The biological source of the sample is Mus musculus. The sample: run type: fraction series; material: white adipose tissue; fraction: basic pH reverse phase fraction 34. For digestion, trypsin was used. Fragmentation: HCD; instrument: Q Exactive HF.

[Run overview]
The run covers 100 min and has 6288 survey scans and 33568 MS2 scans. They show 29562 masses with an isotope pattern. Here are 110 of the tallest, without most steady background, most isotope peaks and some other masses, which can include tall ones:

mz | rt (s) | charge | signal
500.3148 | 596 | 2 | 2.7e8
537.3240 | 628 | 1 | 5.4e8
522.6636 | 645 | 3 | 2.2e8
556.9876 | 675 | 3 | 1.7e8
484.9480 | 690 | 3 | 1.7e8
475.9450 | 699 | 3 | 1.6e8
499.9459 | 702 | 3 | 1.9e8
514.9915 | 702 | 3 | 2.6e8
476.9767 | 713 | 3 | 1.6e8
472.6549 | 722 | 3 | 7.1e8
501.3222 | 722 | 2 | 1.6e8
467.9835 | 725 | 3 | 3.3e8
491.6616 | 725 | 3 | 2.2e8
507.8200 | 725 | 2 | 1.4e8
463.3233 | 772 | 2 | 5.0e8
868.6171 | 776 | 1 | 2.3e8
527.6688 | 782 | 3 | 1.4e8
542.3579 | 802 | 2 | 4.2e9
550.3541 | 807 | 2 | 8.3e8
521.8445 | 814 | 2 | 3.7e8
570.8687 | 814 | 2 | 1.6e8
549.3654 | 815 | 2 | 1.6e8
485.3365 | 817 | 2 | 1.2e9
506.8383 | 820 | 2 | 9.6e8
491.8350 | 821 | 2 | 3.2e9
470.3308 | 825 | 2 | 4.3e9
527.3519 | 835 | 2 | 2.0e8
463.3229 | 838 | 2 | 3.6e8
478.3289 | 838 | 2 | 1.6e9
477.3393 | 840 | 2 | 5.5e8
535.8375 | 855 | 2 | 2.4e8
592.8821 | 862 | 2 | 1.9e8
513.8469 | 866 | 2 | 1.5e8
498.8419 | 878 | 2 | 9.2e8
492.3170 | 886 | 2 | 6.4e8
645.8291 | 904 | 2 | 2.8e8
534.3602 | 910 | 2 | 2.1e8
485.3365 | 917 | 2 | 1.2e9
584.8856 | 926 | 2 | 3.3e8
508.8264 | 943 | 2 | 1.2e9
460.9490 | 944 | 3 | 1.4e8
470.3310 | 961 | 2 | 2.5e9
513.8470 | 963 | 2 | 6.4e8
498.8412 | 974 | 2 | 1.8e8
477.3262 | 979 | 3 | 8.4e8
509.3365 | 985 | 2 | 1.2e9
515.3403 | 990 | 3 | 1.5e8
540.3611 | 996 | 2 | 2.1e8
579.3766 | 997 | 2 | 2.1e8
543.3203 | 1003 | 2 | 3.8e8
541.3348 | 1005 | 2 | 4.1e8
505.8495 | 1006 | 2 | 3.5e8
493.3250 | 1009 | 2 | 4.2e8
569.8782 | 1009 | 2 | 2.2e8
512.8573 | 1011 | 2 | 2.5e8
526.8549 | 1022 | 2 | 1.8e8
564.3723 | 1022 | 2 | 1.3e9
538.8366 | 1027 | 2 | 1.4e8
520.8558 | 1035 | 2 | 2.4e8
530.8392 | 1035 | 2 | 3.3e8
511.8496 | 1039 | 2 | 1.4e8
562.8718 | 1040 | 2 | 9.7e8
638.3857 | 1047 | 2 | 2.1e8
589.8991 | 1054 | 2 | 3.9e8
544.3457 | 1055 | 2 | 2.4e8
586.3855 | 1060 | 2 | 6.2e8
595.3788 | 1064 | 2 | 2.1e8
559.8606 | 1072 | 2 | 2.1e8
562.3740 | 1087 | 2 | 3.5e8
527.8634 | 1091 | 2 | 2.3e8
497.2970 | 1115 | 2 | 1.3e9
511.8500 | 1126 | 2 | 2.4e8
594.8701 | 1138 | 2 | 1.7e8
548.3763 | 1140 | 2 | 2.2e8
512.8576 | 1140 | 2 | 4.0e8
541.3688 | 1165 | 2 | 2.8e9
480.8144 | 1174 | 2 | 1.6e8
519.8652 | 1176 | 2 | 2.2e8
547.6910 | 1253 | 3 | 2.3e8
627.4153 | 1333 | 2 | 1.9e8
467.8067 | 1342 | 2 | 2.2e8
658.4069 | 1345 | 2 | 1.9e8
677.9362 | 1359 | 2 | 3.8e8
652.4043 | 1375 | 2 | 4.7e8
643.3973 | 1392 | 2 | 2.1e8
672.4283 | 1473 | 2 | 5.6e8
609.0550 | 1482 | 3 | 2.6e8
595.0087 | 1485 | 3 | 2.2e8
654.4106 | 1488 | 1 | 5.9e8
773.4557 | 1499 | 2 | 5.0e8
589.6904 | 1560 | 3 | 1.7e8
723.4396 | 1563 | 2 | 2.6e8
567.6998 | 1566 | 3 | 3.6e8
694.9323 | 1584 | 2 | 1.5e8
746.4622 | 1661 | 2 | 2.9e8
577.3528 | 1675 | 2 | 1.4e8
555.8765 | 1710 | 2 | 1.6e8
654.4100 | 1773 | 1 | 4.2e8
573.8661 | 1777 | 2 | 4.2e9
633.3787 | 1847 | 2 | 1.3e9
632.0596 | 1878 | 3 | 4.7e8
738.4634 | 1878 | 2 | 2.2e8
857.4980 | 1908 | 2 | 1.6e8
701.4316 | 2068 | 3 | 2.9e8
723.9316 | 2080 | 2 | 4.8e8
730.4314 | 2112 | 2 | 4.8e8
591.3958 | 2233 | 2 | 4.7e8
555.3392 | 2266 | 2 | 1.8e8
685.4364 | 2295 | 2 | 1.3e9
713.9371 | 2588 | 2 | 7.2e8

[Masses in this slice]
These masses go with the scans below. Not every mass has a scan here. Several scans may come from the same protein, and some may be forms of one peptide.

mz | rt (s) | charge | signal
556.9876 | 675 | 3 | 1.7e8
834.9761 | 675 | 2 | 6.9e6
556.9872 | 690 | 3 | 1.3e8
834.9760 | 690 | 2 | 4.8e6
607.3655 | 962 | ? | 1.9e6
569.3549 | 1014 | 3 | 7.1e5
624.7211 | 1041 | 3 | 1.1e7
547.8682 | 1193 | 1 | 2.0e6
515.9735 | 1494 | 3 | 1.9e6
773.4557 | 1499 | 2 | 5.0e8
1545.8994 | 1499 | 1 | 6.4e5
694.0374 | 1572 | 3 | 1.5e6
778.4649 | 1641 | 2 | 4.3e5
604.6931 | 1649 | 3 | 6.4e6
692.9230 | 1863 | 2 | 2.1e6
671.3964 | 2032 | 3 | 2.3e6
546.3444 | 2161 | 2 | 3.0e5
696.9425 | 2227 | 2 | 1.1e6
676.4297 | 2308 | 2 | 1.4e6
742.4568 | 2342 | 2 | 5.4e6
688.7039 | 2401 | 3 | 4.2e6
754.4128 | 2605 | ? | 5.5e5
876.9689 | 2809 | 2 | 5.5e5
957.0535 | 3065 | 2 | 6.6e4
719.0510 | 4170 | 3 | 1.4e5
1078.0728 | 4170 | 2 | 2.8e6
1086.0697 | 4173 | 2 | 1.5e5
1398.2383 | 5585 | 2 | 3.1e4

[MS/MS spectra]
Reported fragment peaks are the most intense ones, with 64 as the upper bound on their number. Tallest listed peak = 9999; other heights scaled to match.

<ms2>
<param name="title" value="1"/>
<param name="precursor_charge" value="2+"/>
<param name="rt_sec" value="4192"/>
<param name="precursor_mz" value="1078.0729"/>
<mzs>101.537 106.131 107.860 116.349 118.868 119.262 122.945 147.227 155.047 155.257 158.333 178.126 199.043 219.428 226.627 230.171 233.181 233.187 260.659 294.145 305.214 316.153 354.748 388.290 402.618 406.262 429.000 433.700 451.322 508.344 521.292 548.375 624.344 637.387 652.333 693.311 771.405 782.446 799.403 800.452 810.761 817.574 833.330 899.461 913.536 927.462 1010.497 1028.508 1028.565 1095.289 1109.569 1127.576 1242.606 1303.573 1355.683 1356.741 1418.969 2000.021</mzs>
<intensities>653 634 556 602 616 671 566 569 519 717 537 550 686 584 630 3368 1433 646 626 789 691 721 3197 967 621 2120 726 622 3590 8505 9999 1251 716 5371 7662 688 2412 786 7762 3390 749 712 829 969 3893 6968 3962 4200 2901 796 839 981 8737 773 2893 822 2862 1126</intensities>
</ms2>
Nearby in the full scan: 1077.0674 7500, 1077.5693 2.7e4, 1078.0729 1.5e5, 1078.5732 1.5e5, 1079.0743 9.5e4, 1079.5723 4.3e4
Top candidate: [TMTpro]-TDMFQTVDLYEGK[TMTpro], 99%
Protein: Transgelin (Tagln, P37804)
Peak annotations: whole tag = 305.214 | TVD internal = 316.153 | b1 = 406.262 | y1 = 451.322 | y2 = 508.344 | b2 = 521.292 | a3 = 624.344 | y3 = 637.387 | b3 = 652.333 | a4 = 771.405 | y4-H2O = 782.446 | b4 = 799.403 | y4 = 800.452 | a5 = 899.461 | y5 = 913.536 | b5 = 927.462 | b6-H2O = 1010.497 | b6 = 1028.508 | y6 = 1028.565 | b7-H2O = 1109.569 | b7 = 1127.576 | b8 = 1242.606 | b9 = 1355.683 | y9 = 1356.741

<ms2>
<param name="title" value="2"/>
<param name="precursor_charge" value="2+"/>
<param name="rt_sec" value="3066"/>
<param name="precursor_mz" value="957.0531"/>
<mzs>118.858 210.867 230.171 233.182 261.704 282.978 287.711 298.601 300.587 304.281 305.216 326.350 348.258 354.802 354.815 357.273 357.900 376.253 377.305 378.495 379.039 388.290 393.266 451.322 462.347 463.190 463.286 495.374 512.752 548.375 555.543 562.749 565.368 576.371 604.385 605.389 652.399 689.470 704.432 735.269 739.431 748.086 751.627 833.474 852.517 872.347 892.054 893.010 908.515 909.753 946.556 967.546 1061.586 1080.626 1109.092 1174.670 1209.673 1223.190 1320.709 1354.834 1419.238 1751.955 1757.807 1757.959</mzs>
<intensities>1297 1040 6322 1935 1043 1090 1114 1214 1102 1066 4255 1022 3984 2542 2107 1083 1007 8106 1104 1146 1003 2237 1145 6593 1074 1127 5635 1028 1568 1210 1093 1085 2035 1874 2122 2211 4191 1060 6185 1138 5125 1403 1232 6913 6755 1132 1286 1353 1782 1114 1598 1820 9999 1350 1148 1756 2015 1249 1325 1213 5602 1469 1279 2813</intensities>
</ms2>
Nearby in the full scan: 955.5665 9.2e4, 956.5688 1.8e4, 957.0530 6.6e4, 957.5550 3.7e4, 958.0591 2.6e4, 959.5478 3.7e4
Top candidate: [TMTpro]-ASLQELDLSSNK[TMTpro], 99%
Protein: Ribonuclease inhibitor (Rnh1, Q91VI7)
Peak annotations: whole tag = 305.216 | a1 = 348.258 | b1 = 376.253 | y1 = 451.322 | b2 = 463.286 | a3 = 548.375 | y2 = 565.368 | b3 = 576.371 | y3 = 652.399 | b4 = 704.432 | y4 = 739.431 | b5 = 833.474 | y5 = 852.517 | b6 = 946.556 | y6 = 967.546 | b7 = 1061.586 | y7 = 1080.626 | b8 = 1174.670 | y8 = 1209.673 | y9-NH3 = 1320.709

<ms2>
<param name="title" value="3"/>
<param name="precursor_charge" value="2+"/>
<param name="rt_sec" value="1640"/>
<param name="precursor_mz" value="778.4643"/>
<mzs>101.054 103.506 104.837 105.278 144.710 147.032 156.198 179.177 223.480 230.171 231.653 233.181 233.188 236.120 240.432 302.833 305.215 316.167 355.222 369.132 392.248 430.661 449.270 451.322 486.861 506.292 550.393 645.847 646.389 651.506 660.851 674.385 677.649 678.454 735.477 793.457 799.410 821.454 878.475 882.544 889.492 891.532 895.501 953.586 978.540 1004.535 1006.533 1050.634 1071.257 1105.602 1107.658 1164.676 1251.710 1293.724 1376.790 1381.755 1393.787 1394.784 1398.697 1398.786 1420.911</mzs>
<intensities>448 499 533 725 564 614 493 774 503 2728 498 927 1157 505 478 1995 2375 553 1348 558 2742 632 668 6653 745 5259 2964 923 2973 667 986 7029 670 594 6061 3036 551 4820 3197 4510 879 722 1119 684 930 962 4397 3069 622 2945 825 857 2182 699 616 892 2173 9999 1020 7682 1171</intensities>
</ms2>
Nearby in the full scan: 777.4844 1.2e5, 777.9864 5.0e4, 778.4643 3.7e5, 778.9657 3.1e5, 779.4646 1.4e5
Top candidate: [TMTpro]-SGGPAFGQVK[TMTpro], 99%
Protein: Semenoclotin (Q62216)
Peak annotations: whole tag = 305.215 | PAF internal = 316.167 | b1 = 392.248 | b2 = 449.270 | y1 = 451.322 | b3 = 506.292 | y2 = 550.393 | a5 = 646.389 | b5 = 674.385 | y3 = 678.454 | y4 = 735.477 | a6 = 793.457 | b6 = 821.454 | b7 = 878.475 | y5 = 882.544 | y6 = 953.586 | a8 = 978.540 | b8 = 1006.533 | y7 = 1050.634 | b9 = 1105.602 | y8 = 1107.658 | y9 = 1164.676

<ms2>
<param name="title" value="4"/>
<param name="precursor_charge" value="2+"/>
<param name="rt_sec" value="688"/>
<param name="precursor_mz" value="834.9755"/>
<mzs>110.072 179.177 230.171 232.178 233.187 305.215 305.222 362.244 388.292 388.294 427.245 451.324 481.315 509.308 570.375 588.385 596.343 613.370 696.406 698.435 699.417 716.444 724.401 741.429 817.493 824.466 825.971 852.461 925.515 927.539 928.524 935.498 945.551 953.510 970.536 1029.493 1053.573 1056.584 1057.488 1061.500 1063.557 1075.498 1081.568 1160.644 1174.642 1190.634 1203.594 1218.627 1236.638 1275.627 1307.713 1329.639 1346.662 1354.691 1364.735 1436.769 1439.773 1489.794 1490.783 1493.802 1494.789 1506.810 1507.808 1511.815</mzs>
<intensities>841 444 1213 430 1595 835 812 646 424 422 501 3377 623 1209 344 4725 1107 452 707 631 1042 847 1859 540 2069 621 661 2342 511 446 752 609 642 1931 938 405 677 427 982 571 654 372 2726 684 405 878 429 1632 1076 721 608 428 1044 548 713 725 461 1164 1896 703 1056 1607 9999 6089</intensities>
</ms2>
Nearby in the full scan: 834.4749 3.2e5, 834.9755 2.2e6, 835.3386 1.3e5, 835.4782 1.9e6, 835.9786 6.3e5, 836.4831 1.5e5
Top candidate: [TMTpro]-GFSQQTQHK[TMTpro], 99%
Protein: Semenoclotin (Q62216)
Peak annotations: immonium H = 110.072 | whole tag = 305.215 | y1 = 451.324 | a2 = 481.315 | b2 = 509.308 | y2-H2O = 570.375 | y2 = 588.385 | b3 = 596.343 | a4 = 696.406 | y3-H2O = 698.435 | y3-NH3 = 699.417 | y3 = 716.444 | b4 = 724.401 | y4 = 817.493 | a5 = 824.466 | parent-H2O(2+) = 825.971 | b5 = 852.461 | a6 = 925.515 | y5-H2O = 927.539 | y5-NH3 = 928.524 | b6-H2O = 935.498 | y5 = 945.551 | b6 = 953.510 | a7 = 1053.573 | y6-NH3 = 1056.584 | b7-H2O = 1063.557 | b7 = 1081.568 | y7 = 1160.644 | a8 = 1190.634 | b8 = 1218.627 | y8 = 1307.713

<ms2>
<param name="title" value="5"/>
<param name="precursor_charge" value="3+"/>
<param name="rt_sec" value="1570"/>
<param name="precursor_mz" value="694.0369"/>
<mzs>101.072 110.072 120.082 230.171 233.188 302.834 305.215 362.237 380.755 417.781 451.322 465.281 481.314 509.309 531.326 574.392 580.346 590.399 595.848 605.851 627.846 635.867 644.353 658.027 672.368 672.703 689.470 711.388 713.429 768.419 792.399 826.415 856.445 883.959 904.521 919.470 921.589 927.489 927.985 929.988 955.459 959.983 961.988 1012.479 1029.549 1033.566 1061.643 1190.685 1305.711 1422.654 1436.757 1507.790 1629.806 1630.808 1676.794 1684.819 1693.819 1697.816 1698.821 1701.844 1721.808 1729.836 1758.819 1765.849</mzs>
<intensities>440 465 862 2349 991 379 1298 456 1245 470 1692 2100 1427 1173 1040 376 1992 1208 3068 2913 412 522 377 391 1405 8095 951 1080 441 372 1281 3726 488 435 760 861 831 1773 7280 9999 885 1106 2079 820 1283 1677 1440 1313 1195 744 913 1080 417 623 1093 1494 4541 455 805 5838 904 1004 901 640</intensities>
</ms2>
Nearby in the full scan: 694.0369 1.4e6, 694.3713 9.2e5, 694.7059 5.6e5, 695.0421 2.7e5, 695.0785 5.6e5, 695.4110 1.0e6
Top candidate: [TMTpro]-GFAMDEGM[Oxidation]SQVRK[TMTpro], 99%
Protein: Semenoclotin (Q62216)
Peak annotations: immonium Q = 101.072 | immonium F = 120.082 | whole tag = 305.215 | b1 = 362.237 | y4(2+) = 417.781 | y1 = 451.322 | a2 = 481.314 | b2 = 509.309 | b3 = 580.346 | y2-NH3 = 590.399 | y8-CH4SO(2+) = 595.848 | y8(2+) = 627.846 | parent-CH4SO(3+) = 672.703 | y3-NH3 = 689.470 | b4 = 711.388 | b5 = 826.415 | y5 = 921.589 | b6 = 955.459 | b7 = 1012.479 | y7-CH4SO = 1061.643 | y8-CH4SO = 1190.685 | y9-CH4SO = 1305.711 | y10-CH4SO = 1436.757 | y11-CH4SO = 1507.790 | y12-NH3 = 1701.844

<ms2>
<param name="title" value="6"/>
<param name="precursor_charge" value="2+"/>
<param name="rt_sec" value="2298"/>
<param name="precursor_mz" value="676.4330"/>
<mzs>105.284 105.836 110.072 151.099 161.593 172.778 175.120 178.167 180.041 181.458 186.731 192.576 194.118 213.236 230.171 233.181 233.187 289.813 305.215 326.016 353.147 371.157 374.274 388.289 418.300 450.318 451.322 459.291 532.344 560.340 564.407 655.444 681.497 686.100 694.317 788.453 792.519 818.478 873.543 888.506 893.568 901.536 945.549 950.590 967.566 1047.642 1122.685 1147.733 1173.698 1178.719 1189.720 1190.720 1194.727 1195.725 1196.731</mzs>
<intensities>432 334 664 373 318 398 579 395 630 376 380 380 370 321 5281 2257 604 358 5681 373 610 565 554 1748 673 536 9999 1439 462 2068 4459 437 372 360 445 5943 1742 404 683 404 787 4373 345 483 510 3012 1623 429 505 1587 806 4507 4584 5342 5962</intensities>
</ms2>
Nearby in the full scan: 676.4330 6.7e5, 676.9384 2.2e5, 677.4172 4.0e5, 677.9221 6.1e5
Top candidate: [TMTpro]-PGTDLLK[TMTpro], 95%
Protein: Sphingosine-1-phosphate lyase 1 (Sgpl1, Q8R0X7)
Peak annotations: whole tag = 305.215 | a1 = 374.274 | y1 = 451.322 | b2 = 459.291 | a3 = 532.344 | b3 = 560.340 | y2 = 564.407 | b5 = 788.453 | y4 = 792.519 | a6 = 873.543 | y5 = 893.568 | b6 = 901.536 | y6 = 950.590

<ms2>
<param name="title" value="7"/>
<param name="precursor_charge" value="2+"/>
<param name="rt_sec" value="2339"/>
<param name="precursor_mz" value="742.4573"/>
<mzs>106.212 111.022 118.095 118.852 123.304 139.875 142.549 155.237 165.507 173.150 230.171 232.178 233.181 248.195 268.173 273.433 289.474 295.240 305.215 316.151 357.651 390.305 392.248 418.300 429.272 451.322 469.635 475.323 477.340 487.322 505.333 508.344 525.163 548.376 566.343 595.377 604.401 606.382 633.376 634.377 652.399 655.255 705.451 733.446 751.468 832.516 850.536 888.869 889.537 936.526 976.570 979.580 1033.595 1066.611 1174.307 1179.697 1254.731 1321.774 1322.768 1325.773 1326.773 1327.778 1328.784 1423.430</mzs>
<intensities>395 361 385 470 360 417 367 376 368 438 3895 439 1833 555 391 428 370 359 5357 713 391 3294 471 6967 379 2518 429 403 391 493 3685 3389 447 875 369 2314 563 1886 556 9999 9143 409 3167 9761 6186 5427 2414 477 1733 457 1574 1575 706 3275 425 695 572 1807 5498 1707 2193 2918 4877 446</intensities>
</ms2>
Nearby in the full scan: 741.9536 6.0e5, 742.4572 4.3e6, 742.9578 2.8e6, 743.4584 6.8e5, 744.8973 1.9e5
Top candidate: [TMTpro]-LSEVVGSGK[TMTpro], 99%
Protein: Lipoamide acyltransferase component of branched-chain alpha-keto acid dehydrogenase complex, mitochondrial (Dbt, P53395)
Peak annotations: whole tag = 305.215 | SEV internal = 316.151 | a1 = 390.305 | b1 = 418.300 | y1 = 451.322 | a2 = 477.340 | b2-H2O = 487.322 | b2 = 505.333 | y2 = 508.344 | y3 = 595.377 | a3 = 606.382 | b3 = 634.377 | y4 = 652.399 | a4 = 705.451 | b4 = 733.446 | y5 = 751.468 | b5 = 832.516 | y6 = 850.536 | b6 = 889.537 | b7 = 976.570 | y7 = 979.580 | b8 = 1033.595 | y8 = 1066.611

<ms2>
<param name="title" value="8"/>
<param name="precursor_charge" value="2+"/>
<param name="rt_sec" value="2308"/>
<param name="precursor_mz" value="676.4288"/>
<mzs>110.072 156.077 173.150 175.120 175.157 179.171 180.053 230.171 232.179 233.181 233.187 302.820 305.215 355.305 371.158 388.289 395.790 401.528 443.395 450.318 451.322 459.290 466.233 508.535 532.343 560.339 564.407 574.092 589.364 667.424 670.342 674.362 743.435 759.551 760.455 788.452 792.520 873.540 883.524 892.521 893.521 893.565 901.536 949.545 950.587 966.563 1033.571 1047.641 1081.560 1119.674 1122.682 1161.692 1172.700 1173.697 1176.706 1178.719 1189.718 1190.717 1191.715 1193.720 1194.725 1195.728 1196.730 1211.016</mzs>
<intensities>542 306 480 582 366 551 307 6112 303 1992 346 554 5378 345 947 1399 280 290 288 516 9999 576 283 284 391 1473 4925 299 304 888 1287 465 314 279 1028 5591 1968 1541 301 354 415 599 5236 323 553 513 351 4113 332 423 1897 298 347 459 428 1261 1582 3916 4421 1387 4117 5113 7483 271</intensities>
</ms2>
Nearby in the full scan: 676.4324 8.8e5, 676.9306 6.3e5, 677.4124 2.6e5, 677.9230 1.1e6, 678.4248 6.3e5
The same precursor as scan 6 and at about the same time. Shared peaks include that scan's b3, b5, b6, y1, y2, y4, y5 and y6.
Top candidate: [TMTpro]-PGTDLLK[TMTpro], 95%
Protein: Sphingosine-1-phosphate lyase 1 (Sgpl1, Q8R0X7)
Peak annotations: whole tag = 305.215 | y1 = 451.322 | b2 = 459.290 | a3 = 532.343 | b3 = 560.339 | y2 = 564.407 | parent-H2O(2+) = 667.424 | a5 = 760.455 | b5 = 788.452 | y4 = 792.520 | a6 = 873.540 | b6-H2O = 883.524 | y5 = 893.565 | b6 = 901.536 | y6 = 950.587

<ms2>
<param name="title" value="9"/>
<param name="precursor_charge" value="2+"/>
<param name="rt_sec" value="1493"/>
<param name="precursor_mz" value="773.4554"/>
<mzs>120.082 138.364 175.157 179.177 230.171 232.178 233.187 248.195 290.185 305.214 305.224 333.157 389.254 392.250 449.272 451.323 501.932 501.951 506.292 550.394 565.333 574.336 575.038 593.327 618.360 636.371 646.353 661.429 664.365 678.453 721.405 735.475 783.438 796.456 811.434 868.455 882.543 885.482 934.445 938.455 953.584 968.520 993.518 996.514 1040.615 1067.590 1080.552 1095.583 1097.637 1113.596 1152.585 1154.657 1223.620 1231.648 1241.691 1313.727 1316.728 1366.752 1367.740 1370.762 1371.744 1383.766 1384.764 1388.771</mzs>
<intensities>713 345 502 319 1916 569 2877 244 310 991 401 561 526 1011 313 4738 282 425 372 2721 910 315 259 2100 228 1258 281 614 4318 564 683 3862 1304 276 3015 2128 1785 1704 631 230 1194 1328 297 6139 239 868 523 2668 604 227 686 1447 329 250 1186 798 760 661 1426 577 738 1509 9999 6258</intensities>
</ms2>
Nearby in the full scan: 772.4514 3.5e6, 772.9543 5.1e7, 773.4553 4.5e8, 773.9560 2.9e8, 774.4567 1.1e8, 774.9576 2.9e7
Top candidate: [TMTpro]-SGGSAFGQVK[TMTpro], 99%
Protein: Semenoclotin (Q62216)
Peak annotations: immonium F = 120.082 | FGQ internal = 333.157 | b1 = 392.250 | b2 = 449.272 | y1 = 451.323 | b3 = 506.292 | y2 = 550.394 | a4 = 565.333 | b4 = 593.327 | a5 = 636.371 | b5-H2O = 646.353 | y3-NH3 = 661.429 | b5 = 664.365 | y3 = 678.453 | y4 = 735.475 | a6 = 783.438 | b6 = 811.434 | b7 = 868.455 | y5 = 882.543 | y6 = 953.584 | a8 = 968.520 | b8 = 996.514 | y7 = 1040.615 | a9 = 1067.590 | b9 = 1095.583 | y8 = 1097.637 | y9 = 1154.657

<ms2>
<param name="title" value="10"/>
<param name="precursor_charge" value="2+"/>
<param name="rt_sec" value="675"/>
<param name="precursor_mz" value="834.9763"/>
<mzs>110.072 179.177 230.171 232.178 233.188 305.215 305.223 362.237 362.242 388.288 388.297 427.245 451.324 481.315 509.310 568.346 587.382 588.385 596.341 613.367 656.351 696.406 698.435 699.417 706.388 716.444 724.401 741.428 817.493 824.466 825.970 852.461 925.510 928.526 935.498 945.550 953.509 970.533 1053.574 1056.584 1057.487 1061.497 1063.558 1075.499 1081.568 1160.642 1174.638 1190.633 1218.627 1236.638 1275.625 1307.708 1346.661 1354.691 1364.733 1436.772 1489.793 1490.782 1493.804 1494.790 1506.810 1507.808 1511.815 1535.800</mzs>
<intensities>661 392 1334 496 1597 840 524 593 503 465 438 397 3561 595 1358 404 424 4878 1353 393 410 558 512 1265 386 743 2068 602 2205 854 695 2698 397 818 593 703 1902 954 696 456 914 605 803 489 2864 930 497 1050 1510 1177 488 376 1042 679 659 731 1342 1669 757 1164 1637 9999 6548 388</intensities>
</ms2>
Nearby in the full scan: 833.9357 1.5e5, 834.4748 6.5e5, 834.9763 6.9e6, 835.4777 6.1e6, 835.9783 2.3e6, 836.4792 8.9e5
The same precursor as scan 4 and at about the same time. Shared peaks include scan 4's b8, y1, y2, y3, y4, y5, y7 and y8.
Top candidate: [TMTpro]-GFSQQTQHK[TMTpro], 99%
Protein: Semenoclotin (Q62216)
Peak annotations: immonium H = 110.072 | whole tag = 305.215 | b1 = 362.237 | y1 = 451.324 | a2 = 481.315 | b2 = 509.310 | a3 = 568.346 | y2 = 588.385 | b3 = 596.341 | a4 = 696.406 | y3-H2O = 698.435 | y3-NH3 = 699.417 | b4-H2O = 706.388 | y3 = 716.444 | b4 = 724.401 | y4 = 817.493 | a5 = 824.466 | parent-H2O(2+) = 825.970 | b5 = 852.461 | a6 = 925.510 | y5-NH3 = 928.526 | b6-H2O = 935.498 | y5 = 945.550 | b6 = 953.509 | a7 = 1053.574 | y6-NH3 = 1056.584 | b7-H2O = 1063.558 | b7 = 1081.568 | y7 = 1160.642 | a8 = 1190.633 | b8 = 1218.627 | y8 = 1307.708

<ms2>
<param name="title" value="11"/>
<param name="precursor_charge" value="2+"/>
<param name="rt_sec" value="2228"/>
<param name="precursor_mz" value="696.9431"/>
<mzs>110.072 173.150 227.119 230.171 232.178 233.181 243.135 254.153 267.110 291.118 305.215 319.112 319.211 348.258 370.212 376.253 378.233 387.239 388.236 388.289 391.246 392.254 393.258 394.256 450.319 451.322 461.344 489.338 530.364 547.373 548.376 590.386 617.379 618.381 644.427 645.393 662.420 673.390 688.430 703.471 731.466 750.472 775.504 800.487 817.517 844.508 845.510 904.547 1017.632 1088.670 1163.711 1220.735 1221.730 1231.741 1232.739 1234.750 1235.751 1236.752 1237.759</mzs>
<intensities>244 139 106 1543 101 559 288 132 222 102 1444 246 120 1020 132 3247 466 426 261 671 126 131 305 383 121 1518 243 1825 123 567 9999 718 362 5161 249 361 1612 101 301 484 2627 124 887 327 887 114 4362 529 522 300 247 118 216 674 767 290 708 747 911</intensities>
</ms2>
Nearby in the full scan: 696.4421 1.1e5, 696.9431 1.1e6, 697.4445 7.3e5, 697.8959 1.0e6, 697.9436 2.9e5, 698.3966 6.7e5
Top candidate: [TMTpro]-AIELNPK[TMTpro], 90% or [TMTpro]-ALELNPK[TMTpro], 5%
Protein: Regulator of microtubule dynamics protein 1 (Rmdn1, Q9DCV4) (or a close relative)
Peak annotations for the first candidate: IE internal = 243.135 | whole tag = 305.215 | a1 = 348.258 | b1 = 376.253 | y1 = 451.322 | a2 = 461.344 | b2 = 489.338 | y2-H2O = 530.364 | y2 = 548.376 | a3 = 590.386 | b3 = 618.381 | y3-NH3 = 645.393 | y3 = 662.420 | parent-NH3(2+) = 688.430 | a4 = 703.471 | b4 = 731.466 | y4 = 775.504 | a5 = 817.517 | b5 = 845.510 | y5 = 904.547 | y6 = 1017.632

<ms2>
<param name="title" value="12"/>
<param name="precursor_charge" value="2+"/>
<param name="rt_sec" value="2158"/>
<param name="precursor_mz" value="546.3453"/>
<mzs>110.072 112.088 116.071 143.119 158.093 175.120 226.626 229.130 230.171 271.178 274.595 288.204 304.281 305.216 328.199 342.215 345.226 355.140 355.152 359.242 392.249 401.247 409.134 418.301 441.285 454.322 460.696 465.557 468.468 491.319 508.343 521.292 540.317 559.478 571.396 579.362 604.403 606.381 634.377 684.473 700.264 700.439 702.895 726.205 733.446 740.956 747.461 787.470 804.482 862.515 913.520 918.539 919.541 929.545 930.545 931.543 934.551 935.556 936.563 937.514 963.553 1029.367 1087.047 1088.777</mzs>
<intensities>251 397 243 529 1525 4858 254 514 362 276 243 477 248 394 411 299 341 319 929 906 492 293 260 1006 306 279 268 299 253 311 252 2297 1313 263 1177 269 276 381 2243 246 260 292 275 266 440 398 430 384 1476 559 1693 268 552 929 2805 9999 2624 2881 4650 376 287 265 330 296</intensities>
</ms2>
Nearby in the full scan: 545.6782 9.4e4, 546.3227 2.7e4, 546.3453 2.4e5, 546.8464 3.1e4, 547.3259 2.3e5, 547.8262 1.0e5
Top candidate: [TMTpro]-SEILGLR, 85%
Protein: Plakophilin-2 (Pkp2, Q9CQ73)
Peak annotations: immonium R-NH3 = 112.088 | y1-NH3 = 158.093 | y1 = 175.120 | y2-NH3 = 271.178 | y2 = 288.204 | whole tag = 305.216 | y3-NH3 = 328.199 | y3 = 345.226 | b1 = 392.249 | y4-NH3 = 441.285 | b2 = 521.292 | y5 = 571.396 | a3 = 606.381 | b3 = 634.377 | y6 = 700.439 | b4 = 747.461 | b5 = 804.482

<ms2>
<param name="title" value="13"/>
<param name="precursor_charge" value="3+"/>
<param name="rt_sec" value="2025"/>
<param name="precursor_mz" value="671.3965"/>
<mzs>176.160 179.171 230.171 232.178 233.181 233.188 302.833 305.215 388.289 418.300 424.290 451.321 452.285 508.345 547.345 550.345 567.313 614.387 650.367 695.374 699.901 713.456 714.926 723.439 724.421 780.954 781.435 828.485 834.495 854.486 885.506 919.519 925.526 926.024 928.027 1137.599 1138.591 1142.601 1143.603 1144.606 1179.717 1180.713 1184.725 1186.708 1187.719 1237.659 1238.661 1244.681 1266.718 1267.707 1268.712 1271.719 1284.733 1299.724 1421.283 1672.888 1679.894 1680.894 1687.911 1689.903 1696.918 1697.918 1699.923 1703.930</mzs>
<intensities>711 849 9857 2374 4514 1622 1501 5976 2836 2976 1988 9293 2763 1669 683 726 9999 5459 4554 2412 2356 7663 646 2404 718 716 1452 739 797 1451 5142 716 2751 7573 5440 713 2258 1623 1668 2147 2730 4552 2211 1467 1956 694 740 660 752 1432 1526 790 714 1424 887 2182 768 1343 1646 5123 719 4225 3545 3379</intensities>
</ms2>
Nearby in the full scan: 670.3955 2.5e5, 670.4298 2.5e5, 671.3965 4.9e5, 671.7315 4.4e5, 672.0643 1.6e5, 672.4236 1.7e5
Top candidate: [TMTpro]-FDQK[TMTpro]GDVYK[TMTpro], 99%
Protein: Lipoamide acyltransferase component of branched-chain alpha-keto acid dehydrogenase complex, mitochondrial (Dbt, P53395)
Peak annotations: whole tag = 305.215 | a1 = 424.290 | y1 = 451.321 | b1 = 452.285 | b2 = 567.313 | y2 = 614.387 | b6(2+) = 650.367 | b3 = 695.374 | b7(2+) = 699.901 | y3 = 713.456 | y7-NH3(2+) = 714.926 | y7(2+) = 723.439 | y8(2+) = 780.954 | b8(2+) = 781.435 | y4 = 828.485 | y5 = 885.506 | b6 = 1299.724

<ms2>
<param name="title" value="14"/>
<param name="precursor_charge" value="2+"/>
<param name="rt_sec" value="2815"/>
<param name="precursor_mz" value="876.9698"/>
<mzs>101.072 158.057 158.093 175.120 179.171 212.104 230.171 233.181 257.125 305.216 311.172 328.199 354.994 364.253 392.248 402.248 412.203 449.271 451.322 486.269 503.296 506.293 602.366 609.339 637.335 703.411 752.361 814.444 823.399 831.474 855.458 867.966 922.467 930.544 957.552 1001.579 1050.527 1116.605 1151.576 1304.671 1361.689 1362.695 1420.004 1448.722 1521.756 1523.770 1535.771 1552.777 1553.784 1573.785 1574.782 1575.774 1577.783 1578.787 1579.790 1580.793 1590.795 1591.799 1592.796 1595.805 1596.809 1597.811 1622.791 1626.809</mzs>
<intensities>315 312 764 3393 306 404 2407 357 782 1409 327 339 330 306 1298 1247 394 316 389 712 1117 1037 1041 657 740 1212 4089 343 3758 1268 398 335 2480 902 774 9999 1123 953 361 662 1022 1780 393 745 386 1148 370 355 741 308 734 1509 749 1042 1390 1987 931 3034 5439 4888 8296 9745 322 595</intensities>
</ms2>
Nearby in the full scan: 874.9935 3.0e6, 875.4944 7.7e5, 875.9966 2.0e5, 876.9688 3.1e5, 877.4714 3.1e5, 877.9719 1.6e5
Top candidate: [TMTpro]-SGGMDAVQTVTGGLR, 99%
Protein: EH domain-containing protein 4 (Ehd4, Q9EQP2)
Peak annotations: immonium Q = 101.072 | y1-NH3 = 158.093 | y1 = 175.120 | whole tag = 305.216 | y3-NH3 = 328.199 | a1 = 364.253 | b1 = 392.248 | y4 = 402.248 | b2 = 449.271 | y5-NH3 = 486.269 | y5 = 503.296 | b3 = 506.293 | y6 = 602.366 | a4 = 609.339 | b4 = 637.335 | y7 = 703.411 | b5 = 752.361 | y8-NH3 = 814.444 | b6 = 823.399 | y8 = 831.474 | parent-H2O(2+) = 867.966 | b7 = 922.467 | y9 = 930.544 | y10 = 1001.579 | b8 = 1050.527 | y11 = 1116.605 | b9 = 1151.576 | y13 = 1304.671 | y14 = 1361.689

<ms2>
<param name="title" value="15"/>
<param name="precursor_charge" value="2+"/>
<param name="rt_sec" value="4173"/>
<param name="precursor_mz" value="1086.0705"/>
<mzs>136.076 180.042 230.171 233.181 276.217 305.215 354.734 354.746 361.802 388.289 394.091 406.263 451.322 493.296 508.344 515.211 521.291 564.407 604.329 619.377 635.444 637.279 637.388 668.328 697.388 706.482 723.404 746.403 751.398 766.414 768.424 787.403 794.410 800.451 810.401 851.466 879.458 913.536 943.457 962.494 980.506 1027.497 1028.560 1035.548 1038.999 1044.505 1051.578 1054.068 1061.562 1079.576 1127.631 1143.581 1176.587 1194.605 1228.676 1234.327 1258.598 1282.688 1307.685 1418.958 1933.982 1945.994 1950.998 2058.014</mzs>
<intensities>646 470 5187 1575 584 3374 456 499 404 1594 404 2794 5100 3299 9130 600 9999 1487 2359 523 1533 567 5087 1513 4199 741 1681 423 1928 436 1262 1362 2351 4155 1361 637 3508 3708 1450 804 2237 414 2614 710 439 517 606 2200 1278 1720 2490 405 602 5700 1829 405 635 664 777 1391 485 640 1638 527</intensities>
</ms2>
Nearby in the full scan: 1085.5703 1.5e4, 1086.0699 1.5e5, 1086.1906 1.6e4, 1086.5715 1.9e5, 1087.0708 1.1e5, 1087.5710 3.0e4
Relative to scan 1, this peptide measures about 16.00 Da heavier. Recurring here: that scan's b1, b2, y1, y2, y3, y4, y5 and y6. Moved by the same mass: scan 1's b3 to 668.328, b5 to 943.457, b6 to 1044.505, b7 to 1143.581, b8 to 1258.598.
Top candidate: [TMTpro]-TDM[Oxidation]FQTVDLYEGK[TMTpro], 99%
Protein: Transgelin (Tagln, P37804)
Peak annotations: immonium Y = 136.076 | whole tag = 305.215 | b1 = 406.263 | y1 = 451.322 | a2 = 493.296 | y2 = 508.344 | b2 = 521.291 | b3-CH4SO = 604.329 | y3-H2O = 619.377 | y3 = 637.388 | b3 = 668.328 | b4-CH4SO = 751.398 | y4 = 800.451 | b5-CH4SO = 879.458 | y5 = 913.536 | b5 = 943.457 | b6-CH4SO = 980.506 | y6 = 1028.560 | b6 = 1044.505 | parent-CH4SO(2+) = 1054.068 | b7-CH4SO = 1079.576 | y7 = 1127.631 | b7 = 1143.581 | b8-CH4SO = 1194.605 | y8 = 1228.676 | b8 = 1258.598 | b9-CH4SO = 1307.685

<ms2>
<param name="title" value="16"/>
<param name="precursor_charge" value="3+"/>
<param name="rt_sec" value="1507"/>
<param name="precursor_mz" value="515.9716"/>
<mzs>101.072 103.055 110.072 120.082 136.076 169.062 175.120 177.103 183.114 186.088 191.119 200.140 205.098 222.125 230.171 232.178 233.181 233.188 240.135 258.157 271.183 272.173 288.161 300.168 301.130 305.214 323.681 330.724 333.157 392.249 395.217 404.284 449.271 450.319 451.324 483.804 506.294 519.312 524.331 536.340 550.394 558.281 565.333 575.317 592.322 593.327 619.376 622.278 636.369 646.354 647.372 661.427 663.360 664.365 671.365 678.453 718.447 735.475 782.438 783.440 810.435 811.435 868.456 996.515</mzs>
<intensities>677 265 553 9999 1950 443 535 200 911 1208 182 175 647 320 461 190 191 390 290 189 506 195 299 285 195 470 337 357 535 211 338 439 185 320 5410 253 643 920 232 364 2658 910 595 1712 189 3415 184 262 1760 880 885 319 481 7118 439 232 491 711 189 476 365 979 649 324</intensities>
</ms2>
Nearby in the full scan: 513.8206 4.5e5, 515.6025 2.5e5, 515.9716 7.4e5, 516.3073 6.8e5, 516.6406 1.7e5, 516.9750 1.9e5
The same neutral mass as scan 9, in a different charge state and at about the same time. Shared peaks include scan 9's b5, b6, b7, b8, y1, y2, y3 and y4.
Top candidate: [TMTpro]-SGGSAFGQVK[TMTpro], 99%
Protein: Semenoclotin (Q62216)
Peak annotations: immonium Q = 101.072 | immonium F = 120.082 | FG-CO internal = 177.103 | GQ internal = 186.088 | FG internal = 205.098 | FGQ internal = 333.157 | b1 = 392.249 | b2 = 449.271 | y1 = 451.324 | b3 = 506.294 | y2 = 550.394 | a4 = 565.333 | b4-H2O = 575.317 | b4 = 593.327 | a5 = 636.369 | b5-H2O = 646.354 | y3-NH3 = 661.427 | b5 = 664.365 | y3 = 678.453 | y4-NH3 = 718.447 | y4 = 735.475 | a6 = 783.440 | b6 = 811.435 | b7 = 868.456 | b8 = 996.515

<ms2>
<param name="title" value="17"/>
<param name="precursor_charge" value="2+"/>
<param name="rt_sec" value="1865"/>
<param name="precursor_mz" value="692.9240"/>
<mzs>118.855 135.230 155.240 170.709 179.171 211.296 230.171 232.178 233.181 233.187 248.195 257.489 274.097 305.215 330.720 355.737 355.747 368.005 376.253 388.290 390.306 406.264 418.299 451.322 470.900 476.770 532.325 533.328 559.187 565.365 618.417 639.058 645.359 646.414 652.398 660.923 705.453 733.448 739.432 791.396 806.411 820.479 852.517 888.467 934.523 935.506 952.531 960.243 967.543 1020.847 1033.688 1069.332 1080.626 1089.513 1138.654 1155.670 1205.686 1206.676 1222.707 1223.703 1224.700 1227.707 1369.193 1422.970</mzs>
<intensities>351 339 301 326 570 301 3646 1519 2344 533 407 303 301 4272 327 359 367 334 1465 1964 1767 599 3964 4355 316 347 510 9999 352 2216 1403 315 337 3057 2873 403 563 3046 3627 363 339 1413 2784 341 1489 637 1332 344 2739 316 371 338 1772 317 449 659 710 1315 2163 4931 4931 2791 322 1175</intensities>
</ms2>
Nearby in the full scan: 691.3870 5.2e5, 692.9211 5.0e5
Relative to scan 2, the neutral mass is about 528.26 Da lighter. Shared peaks include scan 2's y1, y2, y3, y4, y5 and y6. Moved by the same mass: scan 2's b6 to 418.299 (b1 here), b7 to 533.328 (b2 here), b8 to 646.414 (b3 here).
Top candidate: [TMTpro]-LDLSSNK[TMTpro], 85%
Protein: Ribonuclease inhibitor (Rnh1, Q91VI7) (or a close relative)
Peak annotations: whole tag = 305.215 | a1 = 390.306 | b1 = 418.299 | y1 = 451.322 | b2 = 533.328 | y2 = 565.365 | a3 = 618.417 | b3 = 646.414 | y3 = 652.398 | a4 = 705.453 | b4 = 733.448 | y4 = 739.432 | b5 = 820.479 | y5 = 852.517 | b6 = 934.523 | y6 = 967.543

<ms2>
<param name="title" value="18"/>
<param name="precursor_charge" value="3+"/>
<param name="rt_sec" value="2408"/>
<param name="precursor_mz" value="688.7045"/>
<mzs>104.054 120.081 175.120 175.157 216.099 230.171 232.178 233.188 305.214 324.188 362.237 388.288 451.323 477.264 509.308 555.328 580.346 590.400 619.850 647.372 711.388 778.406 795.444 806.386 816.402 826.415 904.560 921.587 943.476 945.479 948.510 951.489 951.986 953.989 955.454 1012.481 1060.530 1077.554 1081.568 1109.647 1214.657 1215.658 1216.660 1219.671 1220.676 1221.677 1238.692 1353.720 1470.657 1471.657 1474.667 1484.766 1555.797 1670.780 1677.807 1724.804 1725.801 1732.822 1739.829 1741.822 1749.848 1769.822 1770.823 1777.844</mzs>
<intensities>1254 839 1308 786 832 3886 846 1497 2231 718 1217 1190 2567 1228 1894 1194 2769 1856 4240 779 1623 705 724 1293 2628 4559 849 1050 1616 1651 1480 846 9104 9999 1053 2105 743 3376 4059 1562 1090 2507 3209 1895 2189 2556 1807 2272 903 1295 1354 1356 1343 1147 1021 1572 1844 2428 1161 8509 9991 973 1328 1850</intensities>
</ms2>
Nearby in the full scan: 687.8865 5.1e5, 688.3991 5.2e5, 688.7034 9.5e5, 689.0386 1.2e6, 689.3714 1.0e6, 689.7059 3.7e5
Compared with scan 5, the neutral mass is about 16.00 Da lighter. The peaks in common include that scan's b2, b3, b4, b5, b6, b7, y1 and y5. Moved by the same mass, divided by the ion's charge: that scan's y8(2+) to 619.850.
Top candidate: [TMTpro]-GFAMDEGMSQVRK[TMTpro], 99%
Protein: Semenoclotin (Q62216)
Peak annotations: immonium M = 104.054 | immonium F = 120.081 | whole tag = 305.214 | b1 = 362.237 | y1 = 451.323 | b2 = 509.308 | y7(2+) = 555.328 | b3 = 580.346 | y2-NH3 = 590.400 | y8(2+) = 619.850 | b4 = 711.388 | y11(2+) = 778.406 | b5 = 826.415 | y5-NH3 = 904.560 | y5 = 921.587 | b6 = 955.454 | b7 = 1012.481 | y7 = 1109.647 | y8-H2O = 1220.676 | y8-NH3 = 1221.677 | y8 = 1238.692 | y9 = 1353.720 | y10 = 1484.766 | y11 = 1555.797

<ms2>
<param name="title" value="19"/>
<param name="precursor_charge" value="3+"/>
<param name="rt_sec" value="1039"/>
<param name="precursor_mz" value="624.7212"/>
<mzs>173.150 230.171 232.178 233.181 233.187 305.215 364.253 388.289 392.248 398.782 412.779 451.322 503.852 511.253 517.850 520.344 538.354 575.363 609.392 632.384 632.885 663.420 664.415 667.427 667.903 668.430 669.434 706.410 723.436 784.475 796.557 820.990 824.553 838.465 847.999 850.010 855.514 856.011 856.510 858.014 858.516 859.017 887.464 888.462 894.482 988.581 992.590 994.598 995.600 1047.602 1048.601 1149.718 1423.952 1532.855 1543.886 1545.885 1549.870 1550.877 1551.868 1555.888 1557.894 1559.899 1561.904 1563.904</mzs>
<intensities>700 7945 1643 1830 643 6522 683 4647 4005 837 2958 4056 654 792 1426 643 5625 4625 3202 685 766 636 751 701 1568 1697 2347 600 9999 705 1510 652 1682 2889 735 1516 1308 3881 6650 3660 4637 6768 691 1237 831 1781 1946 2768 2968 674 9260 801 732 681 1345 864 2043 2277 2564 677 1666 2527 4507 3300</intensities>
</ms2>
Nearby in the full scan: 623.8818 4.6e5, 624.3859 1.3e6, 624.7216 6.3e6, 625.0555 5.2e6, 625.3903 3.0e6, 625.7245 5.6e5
Top candidate: [TMTpro]-SK[TMTpro]PLDNASK[TMTpro], 99%
Protein: Syntaxin-binding protein 3 (Stxbp3, Q60770)
Peak annotations: whole tag = 305.215 | a1 = 364.253 | b1 = 392.248 | b2(2+) = 412.779 | y1 = 451.322 | PLDNA internal = 511.253 | b4(2+) = 517.850 | y2-H2O = 520.344 | y2 = 538.354 | b5(2+) = 575.363 | y3 = 609.392 | b6(2+) = 632.384 | b6(2+) 13C = 632.885 | b7(2+) = 667.903 | y4-NH3 = 706.410 | y4 = 723.436 | a2 = 796.557 | b2 = 824.553 | y5 = 838.465 | y7 = 1048.601 | b5 = 1149.718

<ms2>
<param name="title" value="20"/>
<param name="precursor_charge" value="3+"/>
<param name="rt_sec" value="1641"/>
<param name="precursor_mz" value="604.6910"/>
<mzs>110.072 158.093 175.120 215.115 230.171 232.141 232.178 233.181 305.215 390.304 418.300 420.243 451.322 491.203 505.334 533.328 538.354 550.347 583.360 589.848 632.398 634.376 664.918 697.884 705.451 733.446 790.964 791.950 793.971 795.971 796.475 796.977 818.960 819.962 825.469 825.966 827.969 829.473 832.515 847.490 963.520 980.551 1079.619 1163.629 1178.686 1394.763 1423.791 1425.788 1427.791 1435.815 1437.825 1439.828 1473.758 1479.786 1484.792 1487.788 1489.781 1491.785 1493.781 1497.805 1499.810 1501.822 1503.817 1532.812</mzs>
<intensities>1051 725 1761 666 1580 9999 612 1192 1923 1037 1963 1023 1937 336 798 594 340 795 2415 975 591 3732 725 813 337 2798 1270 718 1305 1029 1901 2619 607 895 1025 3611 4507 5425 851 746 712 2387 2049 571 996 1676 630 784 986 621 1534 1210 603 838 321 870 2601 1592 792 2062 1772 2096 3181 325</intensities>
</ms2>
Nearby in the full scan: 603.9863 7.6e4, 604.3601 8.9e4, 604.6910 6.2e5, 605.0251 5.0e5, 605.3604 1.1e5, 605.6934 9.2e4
Against scan 7, the neutral mass is about 328.15 Da heavier. Shared peaks include that scan's b1, b2, b3, b4 and b5. Shifted by that mass: scan 7's y4 to 980.551 (y7 here), y5 to 1079.619 (y8 here), y6 to 1178.686 (y9 here), y8 to 1394.763 (y11 here).
Top candidate: [TMTpro]-LSEVVGSGK[TMTpro]DGR, 99%
Protein: Lipoamide acyltransferase component of branched-chain alpha-keto acid dehydrogenase complex, mitochondrial (Dbt, P53395)
Peak annotations: y1-NH3 = 158.093 | y1 = 175.120 | y2-NH3 = 215.115 | y2 = 232.141 | whole tag = 305.215 | a1 = 390.304 | b1 = 418.300 | b2 = 505.334 | y9(2+) = 589.848 | b3 = 634.376 | y11(2+) = 697.884 | a4 = 705.451 | b4 = 733.446 | b10(2+) = 790.964 | b5 = 832.515 | y7-NH3 = 963.520 | y7 = 980.551 | y8 = 1079.619 | y9 = 1178.686 | y11 = 1394.763

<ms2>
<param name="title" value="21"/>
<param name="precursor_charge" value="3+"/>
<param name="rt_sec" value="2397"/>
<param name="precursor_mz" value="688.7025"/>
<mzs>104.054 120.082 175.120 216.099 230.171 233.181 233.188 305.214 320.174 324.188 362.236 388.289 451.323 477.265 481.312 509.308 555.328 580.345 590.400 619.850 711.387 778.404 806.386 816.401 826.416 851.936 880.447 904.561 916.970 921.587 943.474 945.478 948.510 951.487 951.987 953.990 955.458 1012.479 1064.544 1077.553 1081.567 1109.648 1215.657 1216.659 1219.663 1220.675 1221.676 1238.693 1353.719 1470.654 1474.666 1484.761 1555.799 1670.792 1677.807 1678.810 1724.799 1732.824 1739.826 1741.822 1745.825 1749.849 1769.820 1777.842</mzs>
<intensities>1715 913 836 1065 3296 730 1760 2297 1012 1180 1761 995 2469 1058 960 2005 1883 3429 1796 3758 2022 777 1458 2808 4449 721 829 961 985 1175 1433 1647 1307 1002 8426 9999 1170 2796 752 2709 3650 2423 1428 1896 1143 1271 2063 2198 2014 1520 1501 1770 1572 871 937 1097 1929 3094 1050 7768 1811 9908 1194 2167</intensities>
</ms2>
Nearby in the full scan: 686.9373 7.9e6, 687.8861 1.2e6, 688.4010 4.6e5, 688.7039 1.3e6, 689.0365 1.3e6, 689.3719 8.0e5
The same precursor as scan 18 and at about the same time. Shared peaks include scan 18's y7, y7(2+), y8, y8(2+), y9, y10, y11 and y11(2+).
Top candidate: [TMTpro]-GFAMDEGMSQVRK[TMTpro], 99%
Protein: Semenoclotin (Q62216)
Peak annotations: immonium M = 104.054 | immonium F = 120.082 | whole tag = 305.214 | b1 = 362.236 | y1 = 451.323 | a2 = 481.312 | b2 = 509.308 | y7(2+) = 555.328 | b3 = 580.345 | y2-NH3 = 590.400 | y8(2+) = 619.850 | b4 = 711.387 | y11(2+) = 778.404 | b5 = 826.416 | y12(2+) = 851.936 | y5-NH3 = 904.561 | y5 = 921.587 | b6 = 955.458 | b7 = 1012.479 | y7 = 1109.648 | y8-H2O = 1220.675 | y8-NH3 = 1221.676 | y8 = 1238.693 | y9 = 1353.719 | y10 = 1484.761 | y11 = 1555.799

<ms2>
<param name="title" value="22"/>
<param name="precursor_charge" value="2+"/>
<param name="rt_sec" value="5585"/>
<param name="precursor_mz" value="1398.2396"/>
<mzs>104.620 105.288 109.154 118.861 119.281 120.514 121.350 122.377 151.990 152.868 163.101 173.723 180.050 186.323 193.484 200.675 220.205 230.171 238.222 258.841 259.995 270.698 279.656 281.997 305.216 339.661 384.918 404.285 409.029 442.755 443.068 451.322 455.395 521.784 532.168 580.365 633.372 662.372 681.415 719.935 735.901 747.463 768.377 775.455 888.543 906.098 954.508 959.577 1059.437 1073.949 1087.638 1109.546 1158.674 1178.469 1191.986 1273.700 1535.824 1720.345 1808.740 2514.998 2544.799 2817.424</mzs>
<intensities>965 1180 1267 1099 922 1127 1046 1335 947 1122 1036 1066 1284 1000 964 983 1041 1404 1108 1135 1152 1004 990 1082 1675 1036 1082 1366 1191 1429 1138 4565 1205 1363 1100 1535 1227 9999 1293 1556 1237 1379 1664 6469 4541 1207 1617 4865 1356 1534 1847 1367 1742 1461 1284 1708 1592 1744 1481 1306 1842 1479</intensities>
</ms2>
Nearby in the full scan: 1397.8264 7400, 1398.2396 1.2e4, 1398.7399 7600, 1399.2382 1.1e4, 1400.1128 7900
Top candidate: [TMTpro]-VEEILAQADYLYESGETEK[TMTpro], 99%
Protein: Regulator of microtubule dynamics protein 1 (Rmdn1, Q9DCV4)
Peak annotations: whole tag = 305.216 | b1 = 404.285 | y1 = 451.322 | y2 = 580.365 | b3 = 662.372 | y3 = 681.415 | a4 = 747.463 | b4 = 775.455 | b5 = 888.543 | y6 = 954.508 | b6 = 959.577 | b7 = 1087.638 | b8 = 1158.674 | b9 = 1273.700

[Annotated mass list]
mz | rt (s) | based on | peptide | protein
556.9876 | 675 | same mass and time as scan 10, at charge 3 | [TMTpro]-GFSQQTQHK[TMTpro] | Semenoclotin (Q62216)
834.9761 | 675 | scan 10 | [TMTpro]-GFSQQTQHK[TMTpro] | Semenoclotin (Q62216)
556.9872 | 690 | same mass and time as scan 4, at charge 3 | [TMTpro]-GFSQQTQHK[TMTpro] | Semenoclotin (Q62216)
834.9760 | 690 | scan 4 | [TMTpro]-GFSQQTQHK[TMTpro] | Semenoclotin (Q62216)
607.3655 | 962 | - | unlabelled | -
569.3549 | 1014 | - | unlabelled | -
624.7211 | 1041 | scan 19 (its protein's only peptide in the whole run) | [TMTpro]-SK[TMTpro]PLDNASK[TMTpro] | Stxbp3 (rests on one peptide)
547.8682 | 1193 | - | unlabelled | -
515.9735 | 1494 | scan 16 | [TMTpro]-SGGSAFGQVK[TMTpro] | Semenoclotin (Q62216)
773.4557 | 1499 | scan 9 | [TMTpro]-SGGSAFGQVK[TMTpro] | Semenoclotin (Q62216)
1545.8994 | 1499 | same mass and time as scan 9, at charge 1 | [TMTpro]-SGGSAFGQVK[TMTpro] | Semenoclotin (Q62216)
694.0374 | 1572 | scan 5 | [TMTpro]-GFAMDEGM[Oxidation]SQVRK[TMTpro] | Semenoclotin (Q62216)
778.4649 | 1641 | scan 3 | [TMTpro]-SGGPAFGQVK[TMTpro] | Semenoclotin (Q62216)
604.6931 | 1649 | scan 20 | [TMTpro]-LSEVVGSGK[TMTpro]DGR | Dbt
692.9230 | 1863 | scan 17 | [TMTpro]-LDLSSNK[TMTpro] | Rnh1 (or a close relative)
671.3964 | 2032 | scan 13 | [TMTpro]-FDQK[TMTpro]GDVYK[TMTpro] | Dbt
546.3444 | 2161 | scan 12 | [TMTpro]-SEILGLR | Pkp2
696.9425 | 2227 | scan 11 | [TMTpro]-AIELNPK[TMTpro] | Rmdn1 (or a close relative)
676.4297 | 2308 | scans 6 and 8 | [TMTpro]-PGTDLLK[TMTpro] | Sgpl1
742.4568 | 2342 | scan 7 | [TMTpro]-LSEVVGSGK[TMTpro] | Dbt
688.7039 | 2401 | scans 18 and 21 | [TMTpro]-GFAMDEGMSQVRK[TMTpro] | Semenoclotin (Q62216)
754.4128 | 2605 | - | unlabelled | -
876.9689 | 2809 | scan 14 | [TMTpro]-SGGMDAVQTVTGGLR | Ehd4
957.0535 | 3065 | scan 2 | [TMTpro]-ASLQELDLSSNK[TMTpro] | Rnh1
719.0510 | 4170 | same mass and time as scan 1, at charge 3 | [TMTpro]-TDMFQTVDLYEGK[TMTpro] | Tagln
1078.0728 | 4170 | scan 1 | [TMTpro]-TDMFQTVDLYEGK[TMTpro] | Tagln
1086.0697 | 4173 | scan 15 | [TMTpro]-TDM[Oxidation]FQTVDLYEGK[TMTpro] | Tagln
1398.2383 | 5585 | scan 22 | [TMTpro]-VEEILAQADYLYESGETEK[TMTpro] | Rmdn1

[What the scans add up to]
- Scans 2 and 17: 2 peptides of Ribonuclease inhibitor (Rnh1, Q91VI7). These scans cover residues 222-233 of its 456 residues. 1 of the peptides could also come from a close relative.
- Scans 3, 4, 5, 9, 10, 16, 18 and 21: 4 peptides of Semenoclotin (Q62216). These scans cover residues 126-135, 155-164 and 275-296 of its 375 residues.
- Scans 7, 13 and 20: 3 peptides of Lipoamide acyltransferase component of branched-chain alpha-keto acid dehydrogenase complex, mitochondrial (Dbt, P53395). These scans cover residues 188-199 and 432-440 of its 482 residues.
- Scans 11 and 22: 2 peptides of Regulator of microtubule dynamics protein 1 (Rmdn1, Q9DCV4). These scans cover residues 78-96 and 192-198 of its 305 residues. 1 of the peptides could also come from a close relative.